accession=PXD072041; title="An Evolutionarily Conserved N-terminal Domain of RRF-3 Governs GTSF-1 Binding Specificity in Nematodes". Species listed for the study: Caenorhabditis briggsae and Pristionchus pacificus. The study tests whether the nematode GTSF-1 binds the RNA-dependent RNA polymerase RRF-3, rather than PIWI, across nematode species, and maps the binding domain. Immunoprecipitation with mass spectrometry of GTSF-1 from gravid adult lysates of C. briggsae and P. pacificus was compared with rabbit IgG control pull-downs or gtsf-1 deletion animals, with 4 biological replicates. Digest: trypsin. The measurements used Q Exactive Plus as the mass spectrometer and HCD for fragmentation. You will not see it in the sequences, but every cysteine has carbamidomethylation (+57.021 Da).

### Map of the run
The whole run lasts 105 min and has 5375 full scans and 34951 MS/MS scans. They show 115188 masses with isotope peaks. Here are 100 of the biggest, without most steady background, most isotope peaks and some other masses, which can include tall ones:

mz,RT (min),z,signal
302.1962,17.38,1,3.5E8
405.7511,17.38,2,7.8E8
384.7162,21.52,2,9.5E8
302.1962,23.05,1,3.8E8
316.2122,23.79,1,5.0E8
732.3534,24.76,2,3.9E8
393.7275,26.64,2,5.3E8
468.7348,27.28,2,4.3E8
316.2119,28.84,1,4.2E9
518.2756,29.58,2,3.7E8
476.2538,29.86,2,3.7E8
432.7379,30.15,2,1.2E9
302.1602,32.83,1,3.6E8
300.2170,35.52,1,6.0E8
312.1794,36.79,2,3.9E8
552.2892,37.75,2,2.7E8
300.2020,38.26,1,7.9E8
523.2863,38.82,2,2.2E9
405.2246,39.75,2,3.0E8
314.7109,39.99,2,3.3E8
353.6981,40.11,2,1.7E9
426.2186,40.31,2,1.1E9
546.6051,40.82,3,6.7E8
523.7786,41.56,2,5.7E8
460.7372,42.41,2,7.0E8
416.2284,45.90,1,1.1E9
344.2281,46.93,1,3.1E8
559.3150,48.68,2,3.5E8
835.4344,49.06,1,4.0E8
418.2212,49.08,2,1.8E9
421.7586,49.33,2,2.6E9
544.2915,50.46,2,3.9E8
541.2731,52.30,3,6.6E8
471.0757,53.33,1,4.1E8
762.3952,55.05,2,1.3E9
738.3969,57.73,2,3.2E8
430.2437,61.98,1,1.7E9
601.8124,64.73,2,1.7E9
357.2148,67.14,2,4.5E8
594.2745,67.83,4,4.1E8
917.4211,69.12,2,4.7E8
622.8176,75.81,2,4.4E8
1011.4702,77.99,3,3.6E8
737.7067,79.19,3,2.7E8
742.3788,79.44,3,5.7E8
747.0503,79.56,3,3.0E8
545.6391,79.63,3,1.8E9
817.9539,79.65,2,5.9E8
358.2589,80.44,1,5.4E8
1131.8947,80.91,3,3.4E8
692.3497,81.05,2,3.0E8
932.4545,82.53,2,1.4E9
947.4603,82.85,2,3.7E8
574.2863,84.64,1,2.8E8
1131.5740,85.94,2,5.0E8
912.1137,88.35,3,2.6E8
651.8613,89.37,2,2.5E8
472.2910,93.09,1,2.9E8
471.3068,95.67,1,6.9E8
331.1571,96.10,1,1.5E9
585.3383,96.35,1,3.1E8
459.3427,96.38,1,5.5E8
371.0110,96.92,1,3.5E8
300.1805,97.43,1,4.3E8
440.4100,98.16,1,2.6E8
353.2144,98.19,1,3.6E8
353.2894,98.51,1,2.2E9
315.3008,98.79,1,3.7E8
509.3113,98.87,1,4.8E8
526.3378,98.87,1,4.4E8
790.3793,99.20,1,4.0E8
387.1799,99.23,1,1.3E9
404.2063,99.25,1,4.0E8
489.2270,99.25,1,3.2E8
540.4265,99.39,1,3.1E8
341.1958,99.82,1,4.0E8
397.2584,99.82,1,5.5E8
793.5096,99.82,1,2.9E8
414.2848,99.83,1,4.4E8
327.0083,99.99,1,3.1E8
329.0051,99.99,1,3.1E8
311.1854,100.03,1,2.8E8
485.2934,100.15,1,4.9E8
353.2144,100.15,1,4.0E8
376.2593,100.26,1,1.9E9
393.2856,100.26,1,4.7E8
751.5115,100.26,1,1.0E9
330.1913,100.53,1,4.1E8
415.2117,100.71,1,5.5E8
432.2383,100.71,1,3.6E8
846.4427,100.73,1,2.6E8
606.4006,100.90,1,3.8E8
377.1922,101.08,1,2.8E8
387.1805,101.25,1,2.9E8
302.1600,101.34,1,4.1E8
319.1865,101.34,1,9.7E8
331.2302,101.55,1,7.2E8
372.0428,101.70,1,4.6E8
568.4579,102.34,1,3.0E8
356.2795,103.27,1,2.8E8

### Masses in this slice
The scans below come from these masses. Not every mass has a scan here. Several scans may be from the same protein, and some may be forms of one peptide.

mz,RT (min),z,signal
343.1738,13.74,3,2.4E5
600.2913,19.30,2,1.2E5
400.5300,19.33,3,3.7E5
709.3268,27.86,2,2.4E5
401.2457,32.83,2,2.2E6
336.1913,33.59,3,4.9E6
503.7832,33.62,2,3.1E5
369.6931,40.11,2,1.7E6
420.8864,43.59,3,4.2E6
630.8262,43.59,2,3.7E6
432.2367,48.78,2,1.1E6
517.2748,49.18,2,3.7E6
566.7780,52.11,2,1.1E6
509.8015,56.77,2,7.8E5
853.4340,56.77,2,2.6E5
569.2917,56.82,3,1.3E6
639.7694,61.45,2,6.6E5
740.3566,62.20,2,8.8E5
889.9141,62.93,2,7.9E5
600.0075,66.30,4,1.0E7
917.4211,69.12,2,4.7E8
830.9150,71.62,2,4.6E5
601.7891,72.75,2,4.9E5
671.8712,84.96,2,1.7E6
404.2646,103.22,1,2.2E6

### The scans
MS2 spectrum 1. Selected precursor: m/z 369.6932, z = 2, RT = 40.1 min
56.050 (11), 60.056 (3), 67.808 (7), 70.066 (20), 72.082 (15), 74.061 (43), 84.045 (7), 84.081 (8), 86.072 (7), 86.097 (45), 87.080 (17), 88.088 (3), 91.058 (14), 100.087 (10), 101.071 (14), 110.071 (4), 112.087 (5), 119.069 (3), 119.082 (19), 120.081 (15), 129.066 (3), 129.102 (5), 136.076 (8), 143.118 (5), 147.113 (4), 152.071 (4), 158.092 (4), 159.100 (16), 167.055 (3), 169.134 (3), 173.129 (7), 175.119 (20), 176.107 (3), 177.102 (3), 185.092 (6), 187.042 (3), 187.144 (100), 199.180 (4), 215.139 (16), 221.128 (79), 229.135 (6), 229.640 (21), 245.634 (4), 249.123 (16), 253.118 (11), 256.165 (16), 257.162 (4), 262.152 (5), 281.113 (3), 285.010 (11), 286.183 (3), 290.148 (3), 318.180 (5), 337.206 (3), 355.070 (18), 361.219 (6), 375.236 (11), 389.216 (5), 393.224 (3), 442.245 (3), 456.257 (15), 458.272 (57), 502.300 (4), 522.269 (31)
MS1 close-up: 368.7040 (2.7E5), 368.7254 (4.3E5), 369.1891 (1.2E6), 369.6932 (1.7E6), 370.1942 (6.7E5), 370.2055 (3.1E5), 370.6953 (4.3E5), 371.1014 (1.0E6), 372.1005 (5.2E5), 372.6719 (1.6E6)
Marked peaks: none
Top candidate: unidentified

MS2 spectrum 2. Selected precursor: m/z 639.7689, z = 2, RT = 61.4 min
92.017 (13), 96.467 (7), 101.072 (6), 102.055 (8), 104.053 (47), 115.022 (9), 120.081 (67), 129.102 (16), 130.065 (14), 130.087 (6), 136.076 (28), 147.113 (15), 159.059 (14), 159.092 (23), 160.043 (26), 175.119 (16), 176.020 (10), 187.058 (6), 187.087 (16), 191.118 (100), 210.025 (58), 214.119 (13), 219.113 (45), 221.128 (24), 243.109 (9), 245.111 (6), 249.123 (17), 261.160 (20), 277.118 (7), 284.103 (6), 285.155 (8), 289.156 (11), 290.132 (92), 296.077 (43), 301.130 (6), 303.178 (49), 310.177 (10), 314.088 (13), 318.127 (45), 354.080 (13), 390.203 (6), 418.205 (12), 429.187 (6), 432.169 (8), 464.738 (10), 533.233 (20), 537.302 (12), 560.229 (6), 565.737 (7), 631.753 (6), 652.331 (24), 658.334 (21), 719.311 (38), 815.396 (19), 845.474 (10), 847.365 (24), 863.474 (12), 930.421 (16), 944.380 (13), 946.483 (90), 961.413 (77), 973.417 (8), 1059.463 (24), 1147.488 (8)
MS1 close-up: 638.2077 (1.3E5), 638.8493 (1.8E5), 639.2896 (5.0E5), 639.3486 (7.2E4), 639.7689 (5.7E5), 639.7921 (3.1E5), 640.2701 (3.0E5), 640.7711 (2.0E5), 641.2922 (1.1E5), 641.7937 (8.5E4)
Marked peaks: y1 +R = 175.119, y2 +Q = 303.178, y3 +D = 418.205, y4 +D = 533.233, y5 +W = 719.311, y6 +Q = 847.365, y7 +N = 961.413, y8 +W = 1147.488, b2 +MW = 318.127, b3 +N = 432.169, b4 +Q = 560.229, y7-NH3 = 944.380, y8-NH3 2+ = 565.737, a2 = 290.132, internal WNQ = 429.187, imm. Q = 101.072, imm. M = 104.053, imm. W = 159.092
Top candidate: MWNQWDDQR 99%

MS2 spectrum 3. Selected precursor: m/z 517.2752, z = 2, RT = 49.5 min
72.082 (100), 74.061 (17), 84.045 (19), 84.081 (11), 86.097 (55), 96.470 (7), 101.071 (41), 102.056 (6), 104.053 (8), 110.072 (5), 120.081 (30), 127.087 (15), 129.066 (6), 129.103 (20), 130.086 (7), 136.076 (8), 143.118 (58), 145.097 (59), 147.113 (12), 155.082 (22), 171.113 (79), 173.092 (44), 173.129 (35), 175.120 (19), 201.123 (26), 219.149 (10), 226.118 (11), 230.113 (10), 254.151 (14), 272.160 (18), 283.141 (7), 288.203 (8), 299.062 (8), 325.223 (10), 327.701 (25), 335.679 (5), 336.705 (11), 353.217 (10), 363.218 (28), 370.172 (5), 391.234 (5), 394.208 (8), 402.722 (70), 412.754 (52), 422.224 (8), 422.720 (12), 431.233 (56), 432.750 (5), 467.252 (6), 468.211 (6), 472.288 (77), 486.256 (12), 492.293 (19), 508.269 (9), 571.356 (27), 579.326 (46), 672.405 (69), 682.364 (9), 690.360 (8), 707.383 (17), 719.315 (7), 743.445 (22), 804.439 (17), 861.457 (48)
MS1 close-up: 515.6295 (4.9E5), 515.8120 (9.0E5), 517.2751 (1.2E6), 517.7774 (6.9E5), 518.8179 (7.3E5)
Marked peaks: y1 +R = 175.120, y2 +L = 288.203, y4 +GF = 492.293, y5 +S = 579.326, y6 +Q = 707.383, y7 +P = 804.439, y7 2+ = 402.722, y8 +G = 861.457, y8 2+ = 431.233, b2 +TA = 173.092, b3 +G = 230.113, y6-NH3 = 690.360, y7-NH3 2+ = 394.208, y8-H2O 2+ = 422.224, y8-NH3 2+ = 422.720, b2-H2O = 155.082, a1 = 74.061, a2 = 145.097, p-H2O 2+ = 508.269, internal AGP = 226.118, internal GPQ = 283.141, internal GPQS = 370.172, imm. Q-NH3 = 84.045, imm. L/I = 86.097, imm. Q = 101.071, imm. F = 120.081
Top candidate: TAGPQSGFLR 99%

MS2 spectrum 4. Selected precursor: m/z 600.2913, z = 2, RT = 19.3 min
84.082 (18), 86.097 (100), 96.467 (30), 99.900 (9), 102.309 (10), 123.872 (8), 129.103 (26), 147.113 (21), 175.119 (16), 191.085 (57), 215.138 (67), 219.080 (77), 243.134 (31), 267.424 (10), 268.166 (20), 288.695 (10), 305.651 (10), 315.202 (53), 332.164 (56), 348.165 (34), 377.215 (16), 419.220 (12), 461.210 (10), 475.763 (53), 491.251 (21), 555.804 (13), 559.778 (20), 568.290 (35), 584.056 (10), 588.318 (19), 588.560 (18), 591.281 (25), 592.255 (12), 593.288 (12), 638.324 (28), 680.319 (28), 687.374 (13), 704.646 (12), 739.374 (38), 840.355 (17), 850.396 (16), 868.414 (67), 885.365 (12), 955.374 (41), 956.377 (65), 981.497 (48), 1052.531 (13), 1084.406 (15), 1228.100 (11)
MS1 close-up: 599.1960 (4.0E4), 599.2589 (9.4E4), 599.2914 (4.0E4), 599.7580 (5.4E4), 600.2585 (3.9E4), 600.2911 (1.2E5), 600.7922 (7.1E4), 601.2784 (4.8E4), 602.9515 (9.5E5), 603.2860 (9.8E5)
Marked peaks: y1 +K = 147.113, y3 +PA = 315.202, y6 +GEH = 638.324, y7 +T = 739.374, y8 +E = 868.414, y9 +L = 981.497, y9 2+ = 491.251, y10 +A = 1052.531, b2 +M(+15.99)A = 219.080, b3 +L = 332.164, b4 +E = 461.210, b8 = 885.365, y1-H2O = 129.103, y8-H2O = 850.396, b3-CH4SO = 268.166, a2 = 191.085, p-CH4SO 2+ = 568.290, p-H2O 2+ = 591.281, internal LE-CO = 215.138, internal LE = 243.134, imm. K-NH3 = 84.082, imm. L/I = 86.097
Top candidate: M(+15.99)ALETGEHPAK 99%

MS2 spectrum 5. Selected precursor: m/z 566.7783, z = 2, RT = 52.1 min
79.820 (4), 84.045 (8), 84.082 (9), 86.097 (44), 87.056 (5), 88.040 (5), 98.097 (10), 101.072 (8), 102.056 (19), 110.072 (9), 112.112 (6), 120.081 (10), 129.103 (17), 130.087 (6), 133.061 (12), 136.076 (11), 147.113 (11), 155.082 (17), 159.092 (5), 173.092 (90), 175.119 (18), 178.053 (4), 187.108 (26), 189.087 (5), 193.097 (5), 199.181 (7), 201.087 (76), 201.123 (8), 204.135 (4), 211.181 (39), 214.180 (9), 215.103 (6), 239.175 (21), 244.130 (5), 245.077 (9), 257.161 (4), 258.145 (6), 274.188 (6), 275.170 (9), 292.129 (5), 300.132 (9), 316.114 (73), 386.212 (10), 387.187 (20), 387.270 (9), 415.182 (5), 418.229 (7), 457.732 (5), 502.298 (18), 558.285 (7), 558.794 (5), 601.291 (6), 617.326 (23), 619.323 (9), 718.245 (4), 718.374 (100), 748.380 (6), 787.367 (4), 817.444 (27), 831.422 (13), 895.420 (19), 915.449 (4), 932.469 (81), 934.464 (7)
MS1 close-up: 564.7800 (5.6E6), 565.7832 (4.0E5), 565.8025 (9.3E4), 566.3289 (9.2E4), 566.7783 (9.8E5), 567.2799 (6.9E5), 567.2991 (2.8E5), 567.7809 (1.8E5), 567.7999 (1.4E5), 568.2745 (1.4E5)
Marked peaks: y1 +R = 175.119, y2 +V = 274.188, y3 +I = 387.270, y4 +D = 502.298, y5 +D = 617.326, y6 +T = 718.374, y7 +V = 817.444, y8 +D = 932.469, b2 +AE = 201.087, b3 +D = 316.114, b4 +V = 415.182, y2-NH3 = 257.161, y8-NH3 = 915.449, y8-H2O 2+ = 457.732, a2 = 173.092, a4 = 387.187, internal DV-CO = 187.108, internal VT = 201.123, internal DV = 215.103, internal ED = 245.077, imm. E-H2O = 84.045, imm. L/I = 86.097, imm. D = 88.040, imm. E = 102.056
Top candidate: AEDVTDDIVR 99%

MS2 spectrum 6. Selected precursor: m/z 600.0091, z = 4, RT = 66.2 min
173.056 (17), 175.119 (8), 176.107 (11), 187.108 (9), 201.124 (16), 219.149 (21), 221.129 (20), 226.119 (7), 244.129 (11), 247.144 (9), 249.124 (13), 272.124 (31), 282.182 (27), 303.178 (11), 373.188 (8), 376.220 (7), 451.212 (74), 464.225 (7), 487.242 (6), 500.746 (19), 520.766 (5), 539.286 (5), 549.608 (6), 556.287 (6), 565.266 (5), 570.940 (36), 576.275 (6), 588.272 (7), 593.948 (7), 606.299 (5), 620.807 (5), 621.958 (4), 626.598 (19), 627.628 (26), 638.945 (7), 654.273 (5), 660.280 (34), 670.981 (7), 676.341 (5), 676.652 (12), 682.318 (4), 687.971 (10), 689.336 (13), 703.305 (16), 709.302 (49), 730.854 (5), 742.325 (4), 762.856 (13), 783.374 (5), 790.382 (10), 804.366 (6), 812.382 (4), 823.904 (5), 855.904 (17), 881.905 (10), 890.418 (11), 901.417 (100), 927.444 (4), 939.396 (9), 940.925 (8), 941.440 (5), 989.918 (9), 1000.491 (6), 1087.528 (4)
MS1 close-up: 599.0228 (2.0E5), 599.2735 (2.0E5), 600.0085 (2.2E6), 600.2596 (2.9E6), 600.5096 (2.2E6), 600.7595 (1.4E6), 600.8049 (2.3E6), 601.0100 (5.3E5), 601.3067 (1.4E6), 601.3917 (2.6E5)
Marked peaks: none
Top candidate: unassigned

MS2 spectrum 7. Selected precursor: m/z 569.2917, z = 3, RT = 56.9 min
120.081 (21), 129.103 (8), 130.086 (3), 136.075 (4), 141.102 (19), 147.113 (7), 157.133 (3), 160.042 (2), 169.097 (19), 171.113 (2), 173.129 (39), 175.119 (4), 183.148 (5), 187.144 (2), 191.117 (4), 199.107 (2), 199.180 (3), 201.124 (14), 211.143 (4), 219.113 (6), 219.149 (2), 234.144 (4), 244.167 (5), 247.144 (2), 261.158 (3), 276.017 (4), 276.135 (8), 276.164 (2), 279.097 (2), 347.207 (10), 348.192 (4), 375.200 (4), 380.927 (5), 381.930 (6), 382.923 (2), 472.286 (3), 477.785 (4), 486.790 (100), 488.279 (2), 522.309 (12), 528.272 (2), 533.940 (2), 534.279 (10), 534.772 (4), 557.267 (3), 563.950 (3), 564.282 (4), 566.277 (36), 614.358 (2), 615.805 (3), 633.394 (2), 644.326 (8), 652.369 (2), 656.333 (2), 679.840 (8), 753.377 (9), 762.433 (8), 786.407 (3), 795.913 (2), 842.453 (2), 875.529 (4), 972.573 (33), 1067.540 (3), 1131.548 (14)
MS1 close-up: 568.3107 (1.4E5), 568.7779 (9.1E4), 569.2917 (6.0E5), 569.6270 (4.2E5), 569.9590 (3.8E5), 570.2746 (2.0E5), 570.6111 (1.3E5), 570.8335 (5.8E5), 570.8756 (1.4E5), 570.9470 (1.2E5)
Marked peaks: y1 +K = 147.113, y2 +P = 244.167, y5 +QNK = 614.358, y7 +GD = 786.407, y10 +PTM(+15.99) = 1131.548, y10 2+ = 566.277, y11 2+ +V = 615.805, y12 2+ +G = 644.326, y13 2+ +A = 679.840, y14 2+ +F = 753.377, b2 +SL = 201.124, b3 +F = 348.192, y1-H2O = 129.103, y1-NH3 = 130.086, y10-CH4SO 2+ = 534.279, y10-H2O 2+ = 557.267, a2 = 173.129, internal FAG = 276.135, internal FAGV = 375.200, imm. F = 120.081
Top candidate: SLFAGVPTM(+15.99)GDQNKPK 99%

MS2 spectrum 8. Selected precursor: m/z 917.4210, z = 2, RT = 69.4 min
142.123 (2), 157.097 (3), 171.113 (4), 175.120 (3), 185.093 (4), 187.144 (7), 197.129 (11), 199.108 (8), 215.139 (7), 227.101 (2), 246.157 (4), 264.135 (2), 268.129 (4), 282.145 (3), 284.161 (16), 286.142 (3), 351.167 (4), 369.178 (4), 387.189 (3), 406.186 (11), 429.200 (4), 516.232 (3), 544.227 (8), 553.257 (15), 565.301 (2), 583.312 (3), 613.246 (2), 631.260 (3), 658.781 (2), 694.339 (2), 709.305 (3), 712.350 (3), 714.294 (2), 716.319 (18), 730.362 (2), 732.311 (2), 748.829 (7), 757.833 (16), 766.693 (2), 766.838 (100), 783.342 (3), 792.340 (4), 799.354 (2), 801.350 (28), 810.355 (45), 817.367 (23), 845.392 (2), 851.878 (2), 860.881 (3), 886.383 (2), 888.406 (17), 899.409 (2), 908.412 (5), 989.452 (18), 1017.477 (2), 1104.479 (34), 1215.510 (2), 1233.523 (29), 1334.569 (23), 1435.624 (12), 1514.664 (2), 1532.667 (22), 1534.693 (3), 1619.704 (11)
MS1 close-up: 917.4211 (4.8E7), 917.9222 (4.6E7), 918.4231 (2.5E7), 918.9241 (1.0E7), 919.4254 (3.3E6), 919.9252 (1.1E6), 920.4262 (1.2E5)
Marked peaks: none
Top candidate: none found

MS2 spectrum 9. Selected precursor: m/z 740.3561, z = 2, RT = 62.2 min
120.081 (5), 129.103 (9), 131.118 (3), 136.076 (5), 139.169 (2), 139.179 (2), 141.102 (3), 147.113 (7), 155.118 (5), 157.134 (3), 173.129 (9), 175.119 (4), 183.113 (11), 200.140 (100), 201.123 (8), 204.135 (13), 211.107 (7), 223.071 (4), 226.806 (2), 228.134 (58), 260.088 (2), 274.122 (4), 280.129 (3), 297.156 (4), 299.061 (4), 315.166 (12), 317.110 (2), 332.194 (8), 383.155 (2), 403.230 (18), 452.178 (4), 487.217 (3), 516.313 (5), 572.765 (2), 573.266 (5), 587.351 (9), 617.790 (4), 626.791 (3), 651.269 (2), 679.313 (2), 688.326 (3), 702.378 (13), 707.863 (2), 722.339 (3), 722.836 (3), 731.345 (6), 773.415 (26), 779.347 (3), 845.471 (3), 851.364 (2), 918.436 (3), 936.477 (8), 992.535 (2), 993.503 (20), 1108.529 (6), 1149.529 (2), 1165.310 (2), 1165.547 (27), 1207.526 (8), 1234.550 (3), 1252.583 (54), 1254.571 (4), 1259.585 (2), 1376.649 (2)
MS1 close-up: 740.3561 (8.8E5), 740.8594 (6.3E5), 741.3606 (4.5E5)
Marked peaks: y1 +K = 147.113, y2 +G = 204.135, y3 +Q = 332.194, y4 +A = 403.230, y5 +L = 516.313, y6 +A = 587.351, y7 +D = 702.378, y8 +A = 773.415, y9 +Y = 936.477, y10 +G = 993.503, y11 +D = 1108.529, y12 +G = 1165.547, y13 +S = 1252.583, y13 2+ = 626.791, b2 +NL = 228.134, b3 +S = 315.166, b5 +GD = 487.217, y1-H2O = 129.103, y13-H2O 2+ = 617.790, b2-NH3 = 211.107, b3-H2O = 297.156, a2 = 200.140, internal LS-CO = 173.129, internal LS-H2O = 183.113, internal LS = 201.123, internal SGD = 260.088, internal SGDG = 317.110, imm. Y = 136.076
Top candidate: NLSGDGYADALAQGK 99%

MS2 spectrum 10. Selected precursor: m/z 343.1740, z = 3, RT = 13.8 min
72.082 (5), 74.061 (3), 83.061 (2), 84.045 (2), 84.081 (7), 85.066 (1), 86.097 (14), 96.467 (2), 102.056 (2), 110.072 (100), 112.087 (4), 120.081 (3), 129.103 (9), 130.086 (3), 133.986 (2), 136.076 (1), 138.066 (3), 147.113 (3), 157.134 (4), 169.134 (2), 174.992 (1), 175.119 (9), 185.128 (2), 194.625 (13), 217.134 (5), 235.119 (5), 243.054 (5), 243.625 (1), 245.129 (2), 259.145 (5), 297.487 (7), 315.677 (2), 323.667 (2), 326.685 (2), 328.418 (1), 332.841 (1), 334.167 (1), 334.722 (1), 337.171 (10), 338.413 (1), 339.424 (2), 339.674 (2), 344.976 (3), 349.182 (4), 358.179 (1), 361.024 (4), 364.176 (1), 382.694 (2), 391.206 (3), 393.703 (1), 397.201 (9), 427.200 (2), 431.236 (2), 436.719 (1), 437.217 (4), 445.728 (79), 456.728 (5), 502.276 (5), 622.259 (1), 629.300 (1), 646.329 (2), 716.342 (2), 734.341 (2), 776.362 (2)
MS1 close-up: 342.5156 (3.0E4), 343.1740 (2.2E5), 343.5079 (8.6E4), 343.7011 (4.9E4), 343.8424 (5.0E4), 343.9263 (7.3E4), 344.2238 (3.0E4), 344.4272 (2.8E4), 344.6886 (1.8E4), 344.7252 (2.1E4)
Marked peaks: y1 +R = 175.119, y3 2+ +GR = 194.625, y4 2+ +E = 259.145, y5 +E = 646.329, y5 2+ = 323.667, y6 2+ +F = 397.201, y7 2+ +P = 445.728, y7 3+ = 297.487, b2 +HP = 235.119, b7 2+ = 427.200, y5-NH3 = 629.300, y6-NH3 = 776.362, y7-H2O 2+ = 436.719, y7-NH3 2+ = 437.217, b3-H2O = 364.176, b5-H2O = 622.259, p-H2O 3+ = 337.171, internal PF-CO = 217.134, internal PF = 245.129, imm. E-H2O = 84.045, imm. E = 102.056, imm. H = 110.072, imm. R-NH3 = 112.087, imm. F = 120.081
Top candidate: HPFEEGRR 99%

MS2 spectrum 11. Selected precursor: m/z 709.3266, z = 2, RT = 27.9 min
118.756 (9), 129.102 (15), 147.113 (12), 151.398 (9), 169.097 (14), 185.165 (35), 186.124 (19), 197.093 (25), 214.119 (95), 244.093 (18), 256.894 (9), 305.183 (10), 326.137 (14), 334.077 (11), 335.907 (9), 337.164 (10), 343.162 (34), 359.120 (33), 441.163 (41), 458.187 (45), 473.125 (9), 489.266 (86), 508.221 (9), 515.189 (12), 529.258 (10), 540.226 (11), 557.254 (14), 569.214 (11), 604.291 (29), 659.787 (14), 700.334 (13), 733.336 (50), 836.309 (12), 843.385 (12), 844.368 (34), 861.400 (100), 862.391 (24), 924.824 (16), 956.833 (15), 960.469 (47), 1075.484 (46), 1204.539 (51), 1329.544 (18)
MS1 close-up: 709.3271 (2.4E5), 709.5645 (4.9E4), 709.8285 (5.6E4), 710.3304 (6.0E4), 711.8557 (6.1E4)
Marked peaks: y1 +K = 147.113, y3 +GT = 305.183, y5 +PS = 489.266, y6 +D = 604.291, y7 +E = 733.336, y8 +Q = 861.400, y9 +V = 960.469, y10 +D = 1075.484, y11 +E = 1204.539, y12 2+ +N = 659.787, b2 +VN = 214.119, b3 +E = 343.162, b4 +D = 458.187, b5 +V = 557.254, y1-H2O = 129.102, y8-H2O = 843.385, y8-NH3 = 844.368, b2-NH3 = 197.093, b3-NH3 = 326.137, b4-NH3 = 441.163, b5-NH3 = 540.226, a2 = 186.124, a5 = 529.258, p-H2O 2+ = 700.334, internal NE = 244.093, internal NED = 359.120
Top candidate: VNEDVQEDPSGTK 99%

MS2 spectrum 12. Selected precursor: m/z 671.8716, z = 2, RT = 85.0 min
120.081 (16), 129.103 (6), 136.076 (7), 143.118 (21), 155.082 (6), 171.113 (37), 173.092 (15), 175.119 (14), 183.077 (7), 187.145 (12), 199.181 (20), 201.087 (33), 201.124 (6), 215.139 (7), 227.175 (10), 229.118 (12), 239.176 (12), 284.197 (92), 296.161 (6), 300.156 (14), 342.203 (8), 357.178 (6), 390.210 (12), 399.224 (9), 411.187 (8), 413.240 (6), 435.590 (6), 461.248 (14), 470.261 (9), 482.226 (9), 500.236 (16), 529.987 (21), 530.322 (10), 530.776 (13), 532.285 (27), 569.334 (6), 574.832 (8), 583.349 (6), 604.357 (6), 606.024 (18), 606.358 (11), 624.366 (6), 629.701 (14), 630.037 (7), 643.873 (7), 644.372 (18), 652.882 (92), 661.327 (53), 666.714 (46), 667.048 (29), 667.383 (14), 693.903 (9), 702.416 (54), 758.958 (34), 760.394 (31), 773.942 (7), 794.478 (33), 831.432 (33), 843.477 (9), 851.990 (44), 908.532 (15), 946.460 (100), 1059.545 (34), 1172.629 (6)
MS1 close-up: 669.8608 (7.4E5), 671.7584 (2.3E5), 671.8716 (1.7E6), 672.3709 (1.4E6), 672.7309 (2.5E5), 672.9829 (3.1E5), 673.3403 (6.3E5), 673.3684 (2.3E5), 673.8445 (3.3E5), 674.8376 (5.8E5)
Marked peaks: y1 +R = 175.119, y3 +TN = 390.210, y4 +A = 461.248, y5 +A = 532.285, y6 +E = 661.327, y7 +V = 760.394, y8 +A = 831.432, y9 +D = 946.460, y10 +I = 1059.545, y11 +L = 1172.629, b2 +GL = 171.113, b3 +L = 284.197, b6 +IDA = 583.349, a2 = 143.118, internal IDA = 300.156, internal LID = 342.203, internal IDAV = 399.224, internal LIDA = 413.240
Top candidate: GLLIDAVEAATNR 99%

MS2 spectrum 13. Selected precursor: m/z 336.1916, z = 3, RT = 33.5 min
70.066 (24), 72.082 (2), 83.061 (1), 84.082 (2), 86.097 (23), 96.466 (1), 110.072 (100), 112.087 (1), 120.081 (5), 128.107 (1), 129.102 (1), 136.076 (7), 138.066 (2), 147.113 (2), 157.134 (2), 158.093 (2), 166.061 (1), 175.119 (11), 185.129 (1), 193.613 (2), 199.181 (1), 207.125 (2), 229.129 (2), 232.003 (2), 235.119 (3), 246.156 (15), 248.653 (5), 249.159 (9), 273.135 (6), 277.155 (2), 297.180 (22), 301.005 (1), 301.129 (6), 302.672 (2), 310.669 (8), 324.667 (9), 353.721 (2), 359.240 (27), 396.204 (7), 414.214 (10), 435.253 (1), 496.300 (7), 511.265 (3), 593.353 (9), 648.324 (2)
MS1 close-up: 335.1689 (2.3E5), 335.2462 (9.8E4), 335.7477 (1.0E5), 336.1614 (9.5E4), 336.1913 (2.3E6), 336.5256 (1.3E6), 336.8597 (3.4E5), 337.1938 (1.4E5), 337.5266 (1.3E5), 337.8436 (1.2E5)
Marked peaks: y1 +R = 175.119, y2 +A = 246.156, y3 +I = 359.240, y4 +H = 496.300, y4 2+ = 248.653, y5 +P = 593.353, y5 2+ = 297.180, y6 2+ +L = 353.721, y7 2+ +Y = 435.253, b2 +HY = 301.129, b3 +L = 414.214, b4 +P = 511.265, b5 +H = 648.324, b5 2+ = 324.667, y1-NH3 = 158.093, y2-NH3 = 229.129, b3-H2O = 396.204, a2 = 273.135, internal IA-CO = 157.134, internal IA = 185.129, internal PH-CO = 207.125, internal PH = 235.119, internal YL-CO = 249.159, internal YL = 277.155, imm. P = 70.066, imm. L/I = 86.097, imm. H = 110.072, imm. R-NH3 = 112.087, imm. Y = 136.076
Top candidate: HYLPHIAR 99%

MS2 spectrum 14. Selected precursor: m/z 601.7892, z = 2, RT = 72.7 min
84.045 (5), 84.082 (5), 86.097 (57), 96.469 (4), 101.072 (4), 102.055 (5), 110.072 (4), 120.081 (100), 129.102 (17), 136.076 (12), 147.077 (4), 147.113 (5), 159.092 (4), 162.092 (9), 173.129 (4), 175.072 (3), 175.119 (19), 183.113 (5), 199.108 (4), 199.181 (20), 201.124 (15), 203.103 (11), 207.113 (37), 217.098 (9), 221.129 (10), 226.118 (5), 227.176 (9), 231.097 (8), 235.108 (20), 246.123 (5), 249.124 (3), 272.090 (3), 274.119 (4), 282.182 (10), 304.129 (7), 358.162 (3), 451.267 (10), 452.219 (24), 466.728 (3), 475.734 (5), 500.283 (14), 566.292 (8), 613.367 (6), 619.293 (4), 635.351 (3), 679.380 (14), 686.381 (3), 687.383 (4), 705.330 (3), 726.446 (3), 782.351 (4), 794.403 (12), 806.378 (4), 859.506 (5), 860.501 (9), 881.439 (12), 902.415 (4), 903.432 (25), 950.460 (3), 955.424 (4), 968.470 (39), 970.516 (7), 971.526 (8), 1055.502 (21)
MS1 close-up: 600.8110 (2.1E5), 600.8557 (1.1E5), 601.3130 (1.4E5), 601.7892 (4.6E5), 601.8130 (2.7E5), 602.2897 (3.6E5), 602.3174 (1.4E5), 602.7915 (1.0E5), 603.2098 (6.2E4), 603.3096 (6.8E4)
Marked peaks: y1 +R = 175.119, y3 +YI = 451.267, y4 +D = 566.292, y5 +L = 679.380, y6 +D = 794.403, y7 +S = 881.439, y8 +S = 968.470, y9 +S = 1055.502, b2 +FS = 235.108, y8-H2O = 950.460, y8-H2O 2+ = 475.734, b2-H2O = 217.098, b3-H2O = 304.129, a2 = 207.113, internal SS-CO = 147.077, internal SS = 175.072, imm. L/I = 86.097, imm. F = 120.081, imm. Y = 136.076
Top candidate: FSSSDLDYIR 99%

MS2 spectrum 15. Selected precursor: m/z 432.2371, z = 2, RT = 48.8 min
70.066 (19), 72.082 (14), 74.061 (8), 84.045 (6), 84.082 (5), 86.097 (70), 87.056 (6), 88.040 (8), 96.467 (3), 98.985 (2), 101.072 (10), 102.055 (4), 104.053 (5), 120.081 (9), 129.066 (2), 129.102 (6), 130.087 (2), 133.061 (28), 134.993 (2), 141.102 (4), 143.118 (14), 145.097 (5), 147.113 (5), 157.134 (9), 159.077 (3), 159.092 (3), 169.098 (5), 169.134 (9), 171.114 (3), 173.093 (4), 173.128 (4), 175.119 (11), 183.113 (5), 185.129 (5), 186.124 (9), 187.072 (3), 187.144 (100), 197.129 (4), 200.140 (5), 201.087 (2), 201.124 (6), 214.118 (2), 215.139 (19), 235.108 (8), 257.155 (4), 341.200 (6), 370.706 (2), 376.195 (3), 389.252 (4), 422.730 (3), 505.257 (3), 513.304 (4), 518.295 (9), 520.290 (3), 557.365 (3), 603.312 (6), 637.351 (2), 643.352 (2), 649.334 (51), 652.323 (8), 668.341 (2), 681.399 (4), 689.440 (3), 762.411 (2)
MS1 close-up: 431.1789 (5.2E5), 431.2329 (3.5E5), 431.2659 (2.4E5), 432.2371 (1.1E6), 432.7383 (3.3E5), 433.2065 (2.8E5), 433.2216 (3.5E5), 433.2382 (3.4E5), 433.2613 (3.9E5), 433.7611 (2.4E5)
Marked peaks: y1 +R = 175.119, y3 +TI = 389.252, y4 +E = 518.295, y5 +M = 649.334, b2 +TI = 215.139, b2-H2O = 197.129, a1 = 74.061, a2 = 187.144, imm. E-H2O = 84.045, imm. L/I = 86.097, imm. E = 102.055, imm. M = 104.053
Top candidate: TIMETIR 98%

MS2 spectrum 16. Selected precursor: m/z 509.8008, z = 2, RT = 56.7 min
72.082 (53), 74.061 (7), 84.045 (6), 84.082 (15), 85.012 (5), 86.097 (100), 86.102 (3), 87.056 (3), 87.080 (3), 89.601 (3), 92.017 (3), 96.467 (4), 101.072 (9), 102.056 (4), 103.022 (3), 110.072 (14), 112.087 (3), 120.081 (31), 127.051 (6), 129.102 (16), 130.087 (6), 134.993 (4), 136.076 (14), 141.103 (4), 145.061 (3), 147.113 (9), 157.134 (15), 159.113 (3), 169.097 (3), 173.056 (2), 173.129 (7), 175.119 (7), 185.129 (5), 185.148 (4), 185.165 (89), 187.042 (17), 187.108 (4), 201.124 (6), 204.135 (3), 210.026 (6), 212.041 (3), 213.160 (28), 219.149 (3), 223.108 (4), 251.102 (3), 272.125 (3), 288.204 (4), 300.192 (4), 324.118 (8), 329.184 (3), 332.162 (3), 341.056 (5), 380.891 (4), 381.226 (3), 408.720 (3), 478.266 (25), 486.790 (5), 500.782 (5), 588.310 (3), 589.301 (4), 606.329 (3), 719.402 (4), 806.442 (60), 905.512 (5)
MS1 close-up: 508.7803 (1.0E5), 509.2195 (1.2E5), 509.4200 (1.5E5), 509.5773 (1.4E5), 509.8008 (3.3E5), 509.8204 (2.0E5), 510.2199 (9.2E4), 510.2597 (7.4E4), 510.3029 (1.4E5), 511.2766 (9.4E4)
Marked peaks: y1 +K = 147.113, y4 +PAY = 478.266, y5 +Q = 606.329, y7 +SL = 806.442, y8 +V = 905.512, b2 +LV = 213.160, b3 +S = 300.192, y1-H2O = 129.102, y1-NH3 = 130.087, y5-NH3 = 589.301, a2 = 185.165, internal PA-CO = 141.103, internal VS-CO = 159.113, internal PA = 169.097, internal SL-CO = 173.129, internal VS = 187.108, internal SL = 201.124, internal SLQ = 329.184, internal PAY = 332.162, imm. V = 72.082, imm. Q-NH3 = 84.045, imm. K-NH3 = 84.082, imm. L/I = 86.097, imm. Q = 101.072, imm. Y = 136.076
Top candidate: LVSLQPAYK 99%

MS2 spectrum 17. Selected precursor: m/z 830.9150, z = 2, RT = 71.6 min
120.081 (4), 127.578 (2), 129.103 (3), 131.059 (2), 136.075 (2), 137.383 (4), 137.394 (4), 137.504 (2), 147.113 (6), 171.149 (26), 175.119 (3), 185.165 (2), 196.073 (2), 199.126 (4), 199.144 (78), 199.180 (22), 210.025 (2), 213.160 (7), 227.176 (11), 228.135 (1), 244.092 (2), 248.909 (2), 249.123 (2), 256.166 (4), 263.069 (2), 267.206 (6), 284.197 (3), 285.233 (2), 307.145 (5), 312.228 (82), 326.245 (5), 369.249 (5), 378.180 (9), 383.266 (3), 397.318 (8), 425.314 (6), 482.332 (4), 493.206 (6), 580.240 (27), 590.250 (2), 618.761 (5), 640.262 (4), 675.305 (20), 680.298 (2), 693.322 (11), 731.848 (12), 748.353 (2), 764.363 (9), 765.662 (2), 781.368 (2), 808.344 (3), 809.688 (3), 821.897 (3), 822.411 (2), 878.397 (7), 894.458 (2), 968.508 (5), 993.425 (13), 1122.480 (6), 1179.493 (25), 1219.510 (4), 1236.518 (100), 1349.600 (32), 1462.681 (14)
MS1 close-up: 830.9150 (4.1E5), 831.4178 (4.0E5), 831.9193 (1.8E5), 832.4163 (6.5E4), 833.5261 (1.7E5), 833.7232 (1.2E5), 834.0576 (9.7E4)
Marked peaks: y1 +K = 147.113, y2 +C = 307.145, y3 +A = 378.180, y4 +D = 493.206, y5 +S = 580.240, y6 +I = 693.322, y7 +A = 764.363, y8 +N = 878.397, y9 +D = 993.425, y10 +E = 1122.480, y11 +G = 1179.493, y11 2+ = 590.250, y12 +G = 1236.518, y12 2+ = 618.761, y13 +I = 1349.600, y13 2+ = 675.305, y14 +L = 1462.681, y14 2+ = 731.848, b2 +VV = 199.144, b3 +L = 312.228, b4 +I = 425.314, b5 +G = 482.332, b10 = 968.508, y1-H2O = 129.103, a2 = 171.149, a4 = 397.318, p-NH3 2+ = 822.411, internal VL-CO = 185.165, internal LI-CO = 199.180, internal VL = 213.160, internal LI = 227.176, internal IGG = 228.135, internal GGE = 244.092, internal LIG = 284.197, internal VLI = 326.245, internal VLIG = 383.266
Top candidate: VVLIGGEDNAISDACK 99%

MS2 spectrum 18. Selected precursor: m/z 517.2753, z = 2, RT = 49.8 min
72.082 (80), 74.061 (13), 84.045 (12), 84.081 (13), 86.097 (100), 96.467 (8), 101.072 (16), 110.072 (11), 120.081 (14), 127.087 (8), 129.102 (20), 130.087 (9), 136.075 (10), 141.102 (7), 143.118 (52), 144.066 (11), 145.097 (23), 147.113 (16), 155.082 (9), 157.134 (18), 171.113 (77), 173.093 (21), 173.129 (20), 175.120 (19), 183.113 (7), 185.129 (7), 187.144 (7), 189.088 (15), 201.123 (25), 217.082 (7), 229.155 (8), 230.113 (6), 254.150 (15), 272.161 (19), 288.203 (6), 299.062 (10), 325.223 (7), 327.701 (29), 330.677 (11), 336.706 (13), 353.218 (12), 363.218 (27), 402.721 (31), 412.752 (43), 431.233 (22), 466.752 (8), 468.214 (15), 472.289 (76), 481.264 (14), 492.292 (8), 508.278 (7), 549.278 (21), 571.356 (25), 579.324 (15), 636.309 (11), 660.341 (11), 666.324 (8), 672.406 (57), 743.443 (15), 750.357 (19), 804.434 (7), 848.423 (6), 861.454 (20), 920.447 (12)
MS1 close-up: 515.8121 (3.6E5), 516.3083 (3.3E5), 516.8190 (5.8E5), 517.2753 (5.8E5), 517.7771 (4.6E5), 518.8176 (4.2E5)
The same precursor as scan 3 and at about the same time. Shared peaks include scan 3's y1, y2, y4, y5, y7, y7 2+, y8 and y8 2+.
Marked peaks: y1 +R = 175.120, y2 +L = 288.203, y4 +GF = 492.292, y5 +S = 579.324, y7 +PQ = 804.434, y7 2+ = 402.721, y8 +G = 861.454, y8 2+ = 431.233, y9 2+ +A = 466.752, b2 +TA = 173.093, b3 +G = 230.113, b2-H2O = 155.082, a1 = 74.061, a2 = 145.097, imm. Q-NH3 = 84.045, imm. L/I = 86.097, imm. Q = 101.072, imm. F = 120.081
Top candidate: TAGPQSGFLR 99%

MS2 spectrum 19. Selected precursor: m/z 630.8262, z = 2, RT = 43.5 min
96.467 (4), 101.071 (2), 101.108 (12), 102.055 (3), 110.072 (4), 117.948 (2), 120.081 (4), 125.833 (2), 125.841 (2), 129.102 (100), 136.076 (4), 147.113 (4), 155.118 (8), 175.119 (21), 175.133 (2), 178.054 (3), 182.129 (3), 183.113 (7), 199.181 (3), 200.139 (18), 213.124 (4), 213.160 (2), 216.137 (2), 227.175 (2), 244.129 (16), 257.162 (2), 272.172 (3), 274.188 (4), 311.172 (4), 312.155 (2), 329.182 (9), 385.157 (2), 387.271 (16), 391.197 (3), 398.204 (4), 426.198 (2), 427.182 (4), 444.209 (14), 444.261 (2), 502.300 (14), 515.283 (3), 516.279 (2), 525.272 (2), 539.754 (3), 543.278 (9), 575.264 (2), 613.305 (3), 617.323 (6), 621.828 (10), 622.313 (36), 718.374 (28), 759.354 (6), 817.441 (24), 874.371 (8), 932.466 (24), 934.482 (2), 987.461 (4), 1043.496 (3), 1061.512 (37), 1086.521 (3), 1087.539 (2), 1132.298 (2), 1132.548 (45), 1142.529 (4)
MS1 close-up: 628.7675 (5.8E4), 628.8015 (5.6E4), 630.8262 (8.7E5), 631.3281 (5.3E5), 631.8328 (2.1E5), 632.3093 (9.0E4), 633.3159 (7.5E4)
Compared with scan 5, the neutral mass is about 128.10 Da heavier. The peaks in common include that scan's y1, y2, y3, y4, y5, y6, y7 and y8. Shifted by that mass: scan 5's b2 to 329.182 (b3 here), b3 to 444.209 (b4 here), b4 to 543.278 (b5 here).
Marked peaks: y1 +R = 175.119, y2 +V = 274.188, y3 +I = 387.271, y4 +D = 502.300, y5 +D = 617.323, y6 +T = 718.374, y7 +V = 817.441, y8 +D = 932.466, y9 +E = 1061.512, y10 +A = 1132.548, b2 +KA = 200.139, b3 +E = 329.182, b4 +D = 444.209, b5 +V = 543.278, b7 +TD = 759.354, b8 +D = 874.371, b9 +I = 987.461, b10 +V = 1086.521, y2-NH3 = 257.162, y9-H2O = 1043.496, b2-H2O = 182.129, b2-NH3 = 183.113, b3-H2O = 311.172, b3-NH3 = 312.155, b4-H2O = 426.198, b4-NH3 = 427.182, b5-H2O = 525.272, a1 = 101.108, a5 = 515.283, p-NH3 2+ = 622.313, internal IV = 213.160, imm. E = 102.055
Top candidate: KAEDVTDDIVR 99%

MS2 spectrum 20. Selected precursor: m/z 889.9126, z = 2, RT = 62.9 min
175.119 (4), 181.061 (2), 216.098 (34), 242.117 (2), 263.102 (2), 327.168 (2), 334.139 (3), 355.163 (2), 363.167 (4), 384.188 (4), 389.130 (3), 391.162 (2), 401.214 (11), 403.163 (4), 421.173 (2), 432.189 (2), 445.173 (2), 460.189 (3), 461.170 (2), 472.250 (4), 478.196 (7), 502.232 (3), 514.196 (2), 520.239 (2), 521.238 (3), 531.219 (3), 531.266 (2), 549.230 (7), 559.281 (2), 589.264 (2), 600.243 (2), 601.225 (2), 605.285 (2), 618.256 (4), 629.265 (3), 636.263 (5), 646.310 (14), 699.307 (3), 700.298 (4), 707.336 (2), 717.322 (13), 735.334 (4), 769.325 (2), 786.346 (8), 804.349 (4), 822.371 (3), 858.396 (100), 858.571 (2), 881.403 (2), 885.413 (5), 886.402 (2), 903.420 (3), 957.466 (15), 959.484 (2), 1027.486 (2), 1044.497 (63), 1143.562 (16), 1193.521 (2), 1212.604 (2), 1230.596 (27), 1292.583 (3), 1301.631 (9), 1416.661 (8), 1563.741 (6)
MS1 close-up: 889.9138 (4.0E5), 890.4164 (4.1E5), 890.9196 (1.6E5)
Marked peaks: y1 +R = 175.119, y3 +PE = 401.214, y4 +A = 472.250, y5 +S = 559.281, y6 +S = 646.310, y8 +PD = 858.396, y9 +V = 957.466, y10 +S = 1044.497, y11 +V = 1143.562, y12 +S = 1230.596, y13 +A = 1301.631, y14 +D = 1416.661, y15 +F = 1563.741, b2 +SQ = 216.098, b3 +F = 363.167, b4 +D = 478.196, b5 +A = 549.230, b6 +S = 636.263, b7 +V = 735.334, b8 +S = 822.371, y3-NH3 = 384.188, b4-NH3 = 461.170, b5-H2O = 531.219, b6-H2O = 618.256, b7-H2O = 717.322, b8-H2O = 804.349, b9-H2O = 903.420, a5 = 521.238, a7 = 707.336, p-NH3 2+ = 881.403, internal FD = 263.102, internal FDA = 334.139, internal QFD = 391.162, internal FDAS = 421.173
Top candidate: SQFDASVSVPDSSAPER 99%

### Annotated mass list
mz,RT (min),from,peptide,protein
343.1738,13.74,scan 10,HPFEEGRR,Nicotinate phosphoribosyltransferase (A0A2A6BDW5)
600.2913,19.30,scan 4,M(+15.99)ALETGEHPAK,pyrroline-5-carboxylate reductase (A0A2A6CFQ0)
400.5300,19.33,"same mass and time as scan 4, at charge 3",M(+15.99)ALETGEHPAK,pyrroline-5-carboxylate reductase (A0A2A6CFQ0)
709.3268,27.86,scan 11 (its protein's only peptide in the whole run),VNEDVQEDPSGTK,CPSF_A domain-containing protein (A0A2A6CCF2) (rests on one peptide)
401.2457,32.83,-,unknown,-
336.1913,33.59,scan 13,HYLPHIAR,Sft-4 (A0A2A6CZY0)
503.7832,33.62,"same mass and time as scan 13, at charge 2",HYLPHIAR,Sft-4 (A0A2A6CZY0)
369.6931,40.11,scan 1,unknown,-
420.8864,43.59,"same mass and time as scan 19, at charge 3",KAEDVTDDIVR,Sft-4 (A0A2A6CZY0)
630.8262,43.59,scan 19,KAEDVTDDIVR,Sft-4 (A0A2A6CZY0)
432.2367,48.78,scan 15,TIMETIR,K Homology domain containing protein (A0A2A6CEX7)
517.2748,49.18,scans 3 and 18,TAGPQSGFLR,Sft-4 (A0A2A6CZY0)
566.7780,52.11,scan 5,AEDVTDDIVR,Sft-4 (A0A2A6CZY0)
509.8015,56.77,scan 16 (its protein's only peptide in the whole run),LVSLQPAYK,rRNA adenine N(6)-methyltransferase (A0A2A6BS04) (rests on one peptide)
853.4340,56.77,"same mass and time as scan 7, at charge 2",SLFAGVPTM(+15.99)GDQNKPK,Sft-4 (A0A2A6CZY0)
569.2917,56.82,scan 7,SLFAGVPTM(+15.99)GDQNKPK,Sft-4 (A0A2A6CZY0)
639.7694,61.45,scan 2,MWNQWDDQR,Sft-4 (A0A2A6CZY0)
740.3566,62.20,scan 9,NLSGDGYADALAQGK,K Homology domain containing protein (A0A2A6CEX7)
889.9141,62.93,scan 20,SQFDASVSVPDSSAPER,K Homology domain containing protein (A0A2A6CEX7)
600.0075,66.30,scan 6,unknown,-
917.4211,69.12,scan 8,unknown,-
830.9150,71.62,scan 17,VVLIGGEDNAISDACK,K Homology domain containing protein (A0A2A6CEX7)
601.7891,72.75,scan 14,FSSSDLDYIR,Nicotinate phosphoribosyltransferase (A0A2A6BDW5)
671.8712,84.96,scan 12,GLLIDAVEAATNR,pyrroline-5-carboxylate reductase (A0A2A6CFQ0)
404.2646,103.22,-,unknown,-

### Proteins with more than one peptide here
- Scans 2, 3, 5, 7, 13, 18 and 19: 6 peptides of Sft-4 (WBGene00276864, A0A2A6CZY0, Pristionchus pacificus). These scans cover residues 31-51, 55-62, 76-84 and 172-187 of its 302 residues.
- Scans 4 and 12: 2 peptides of pyrroline-5-carboxylate reductase (WBGene00106938, A0A2A6CFQ0, Pristionchus pacificus). These scans cover residues 166-176 and 202-214 of its 252 residues.
- Scans 9, 15, 17 and 20: 4 peptides of K Homology domain containing protein (WBGene00094439, A0A2A6CEX7, Pristionchus pacificus). These scans cover residues 54-68, 96-112 and 207-229 of its 425 residues.
- Scans 10 and 14: 2 peptides of Nicotinate phosphoribosyltransferase (WBGene00103117, A0A2A6BDW5, Pristionchus pacificus). These scans cover residues 1048-1057 and 1451-1458 of its 1539 residues.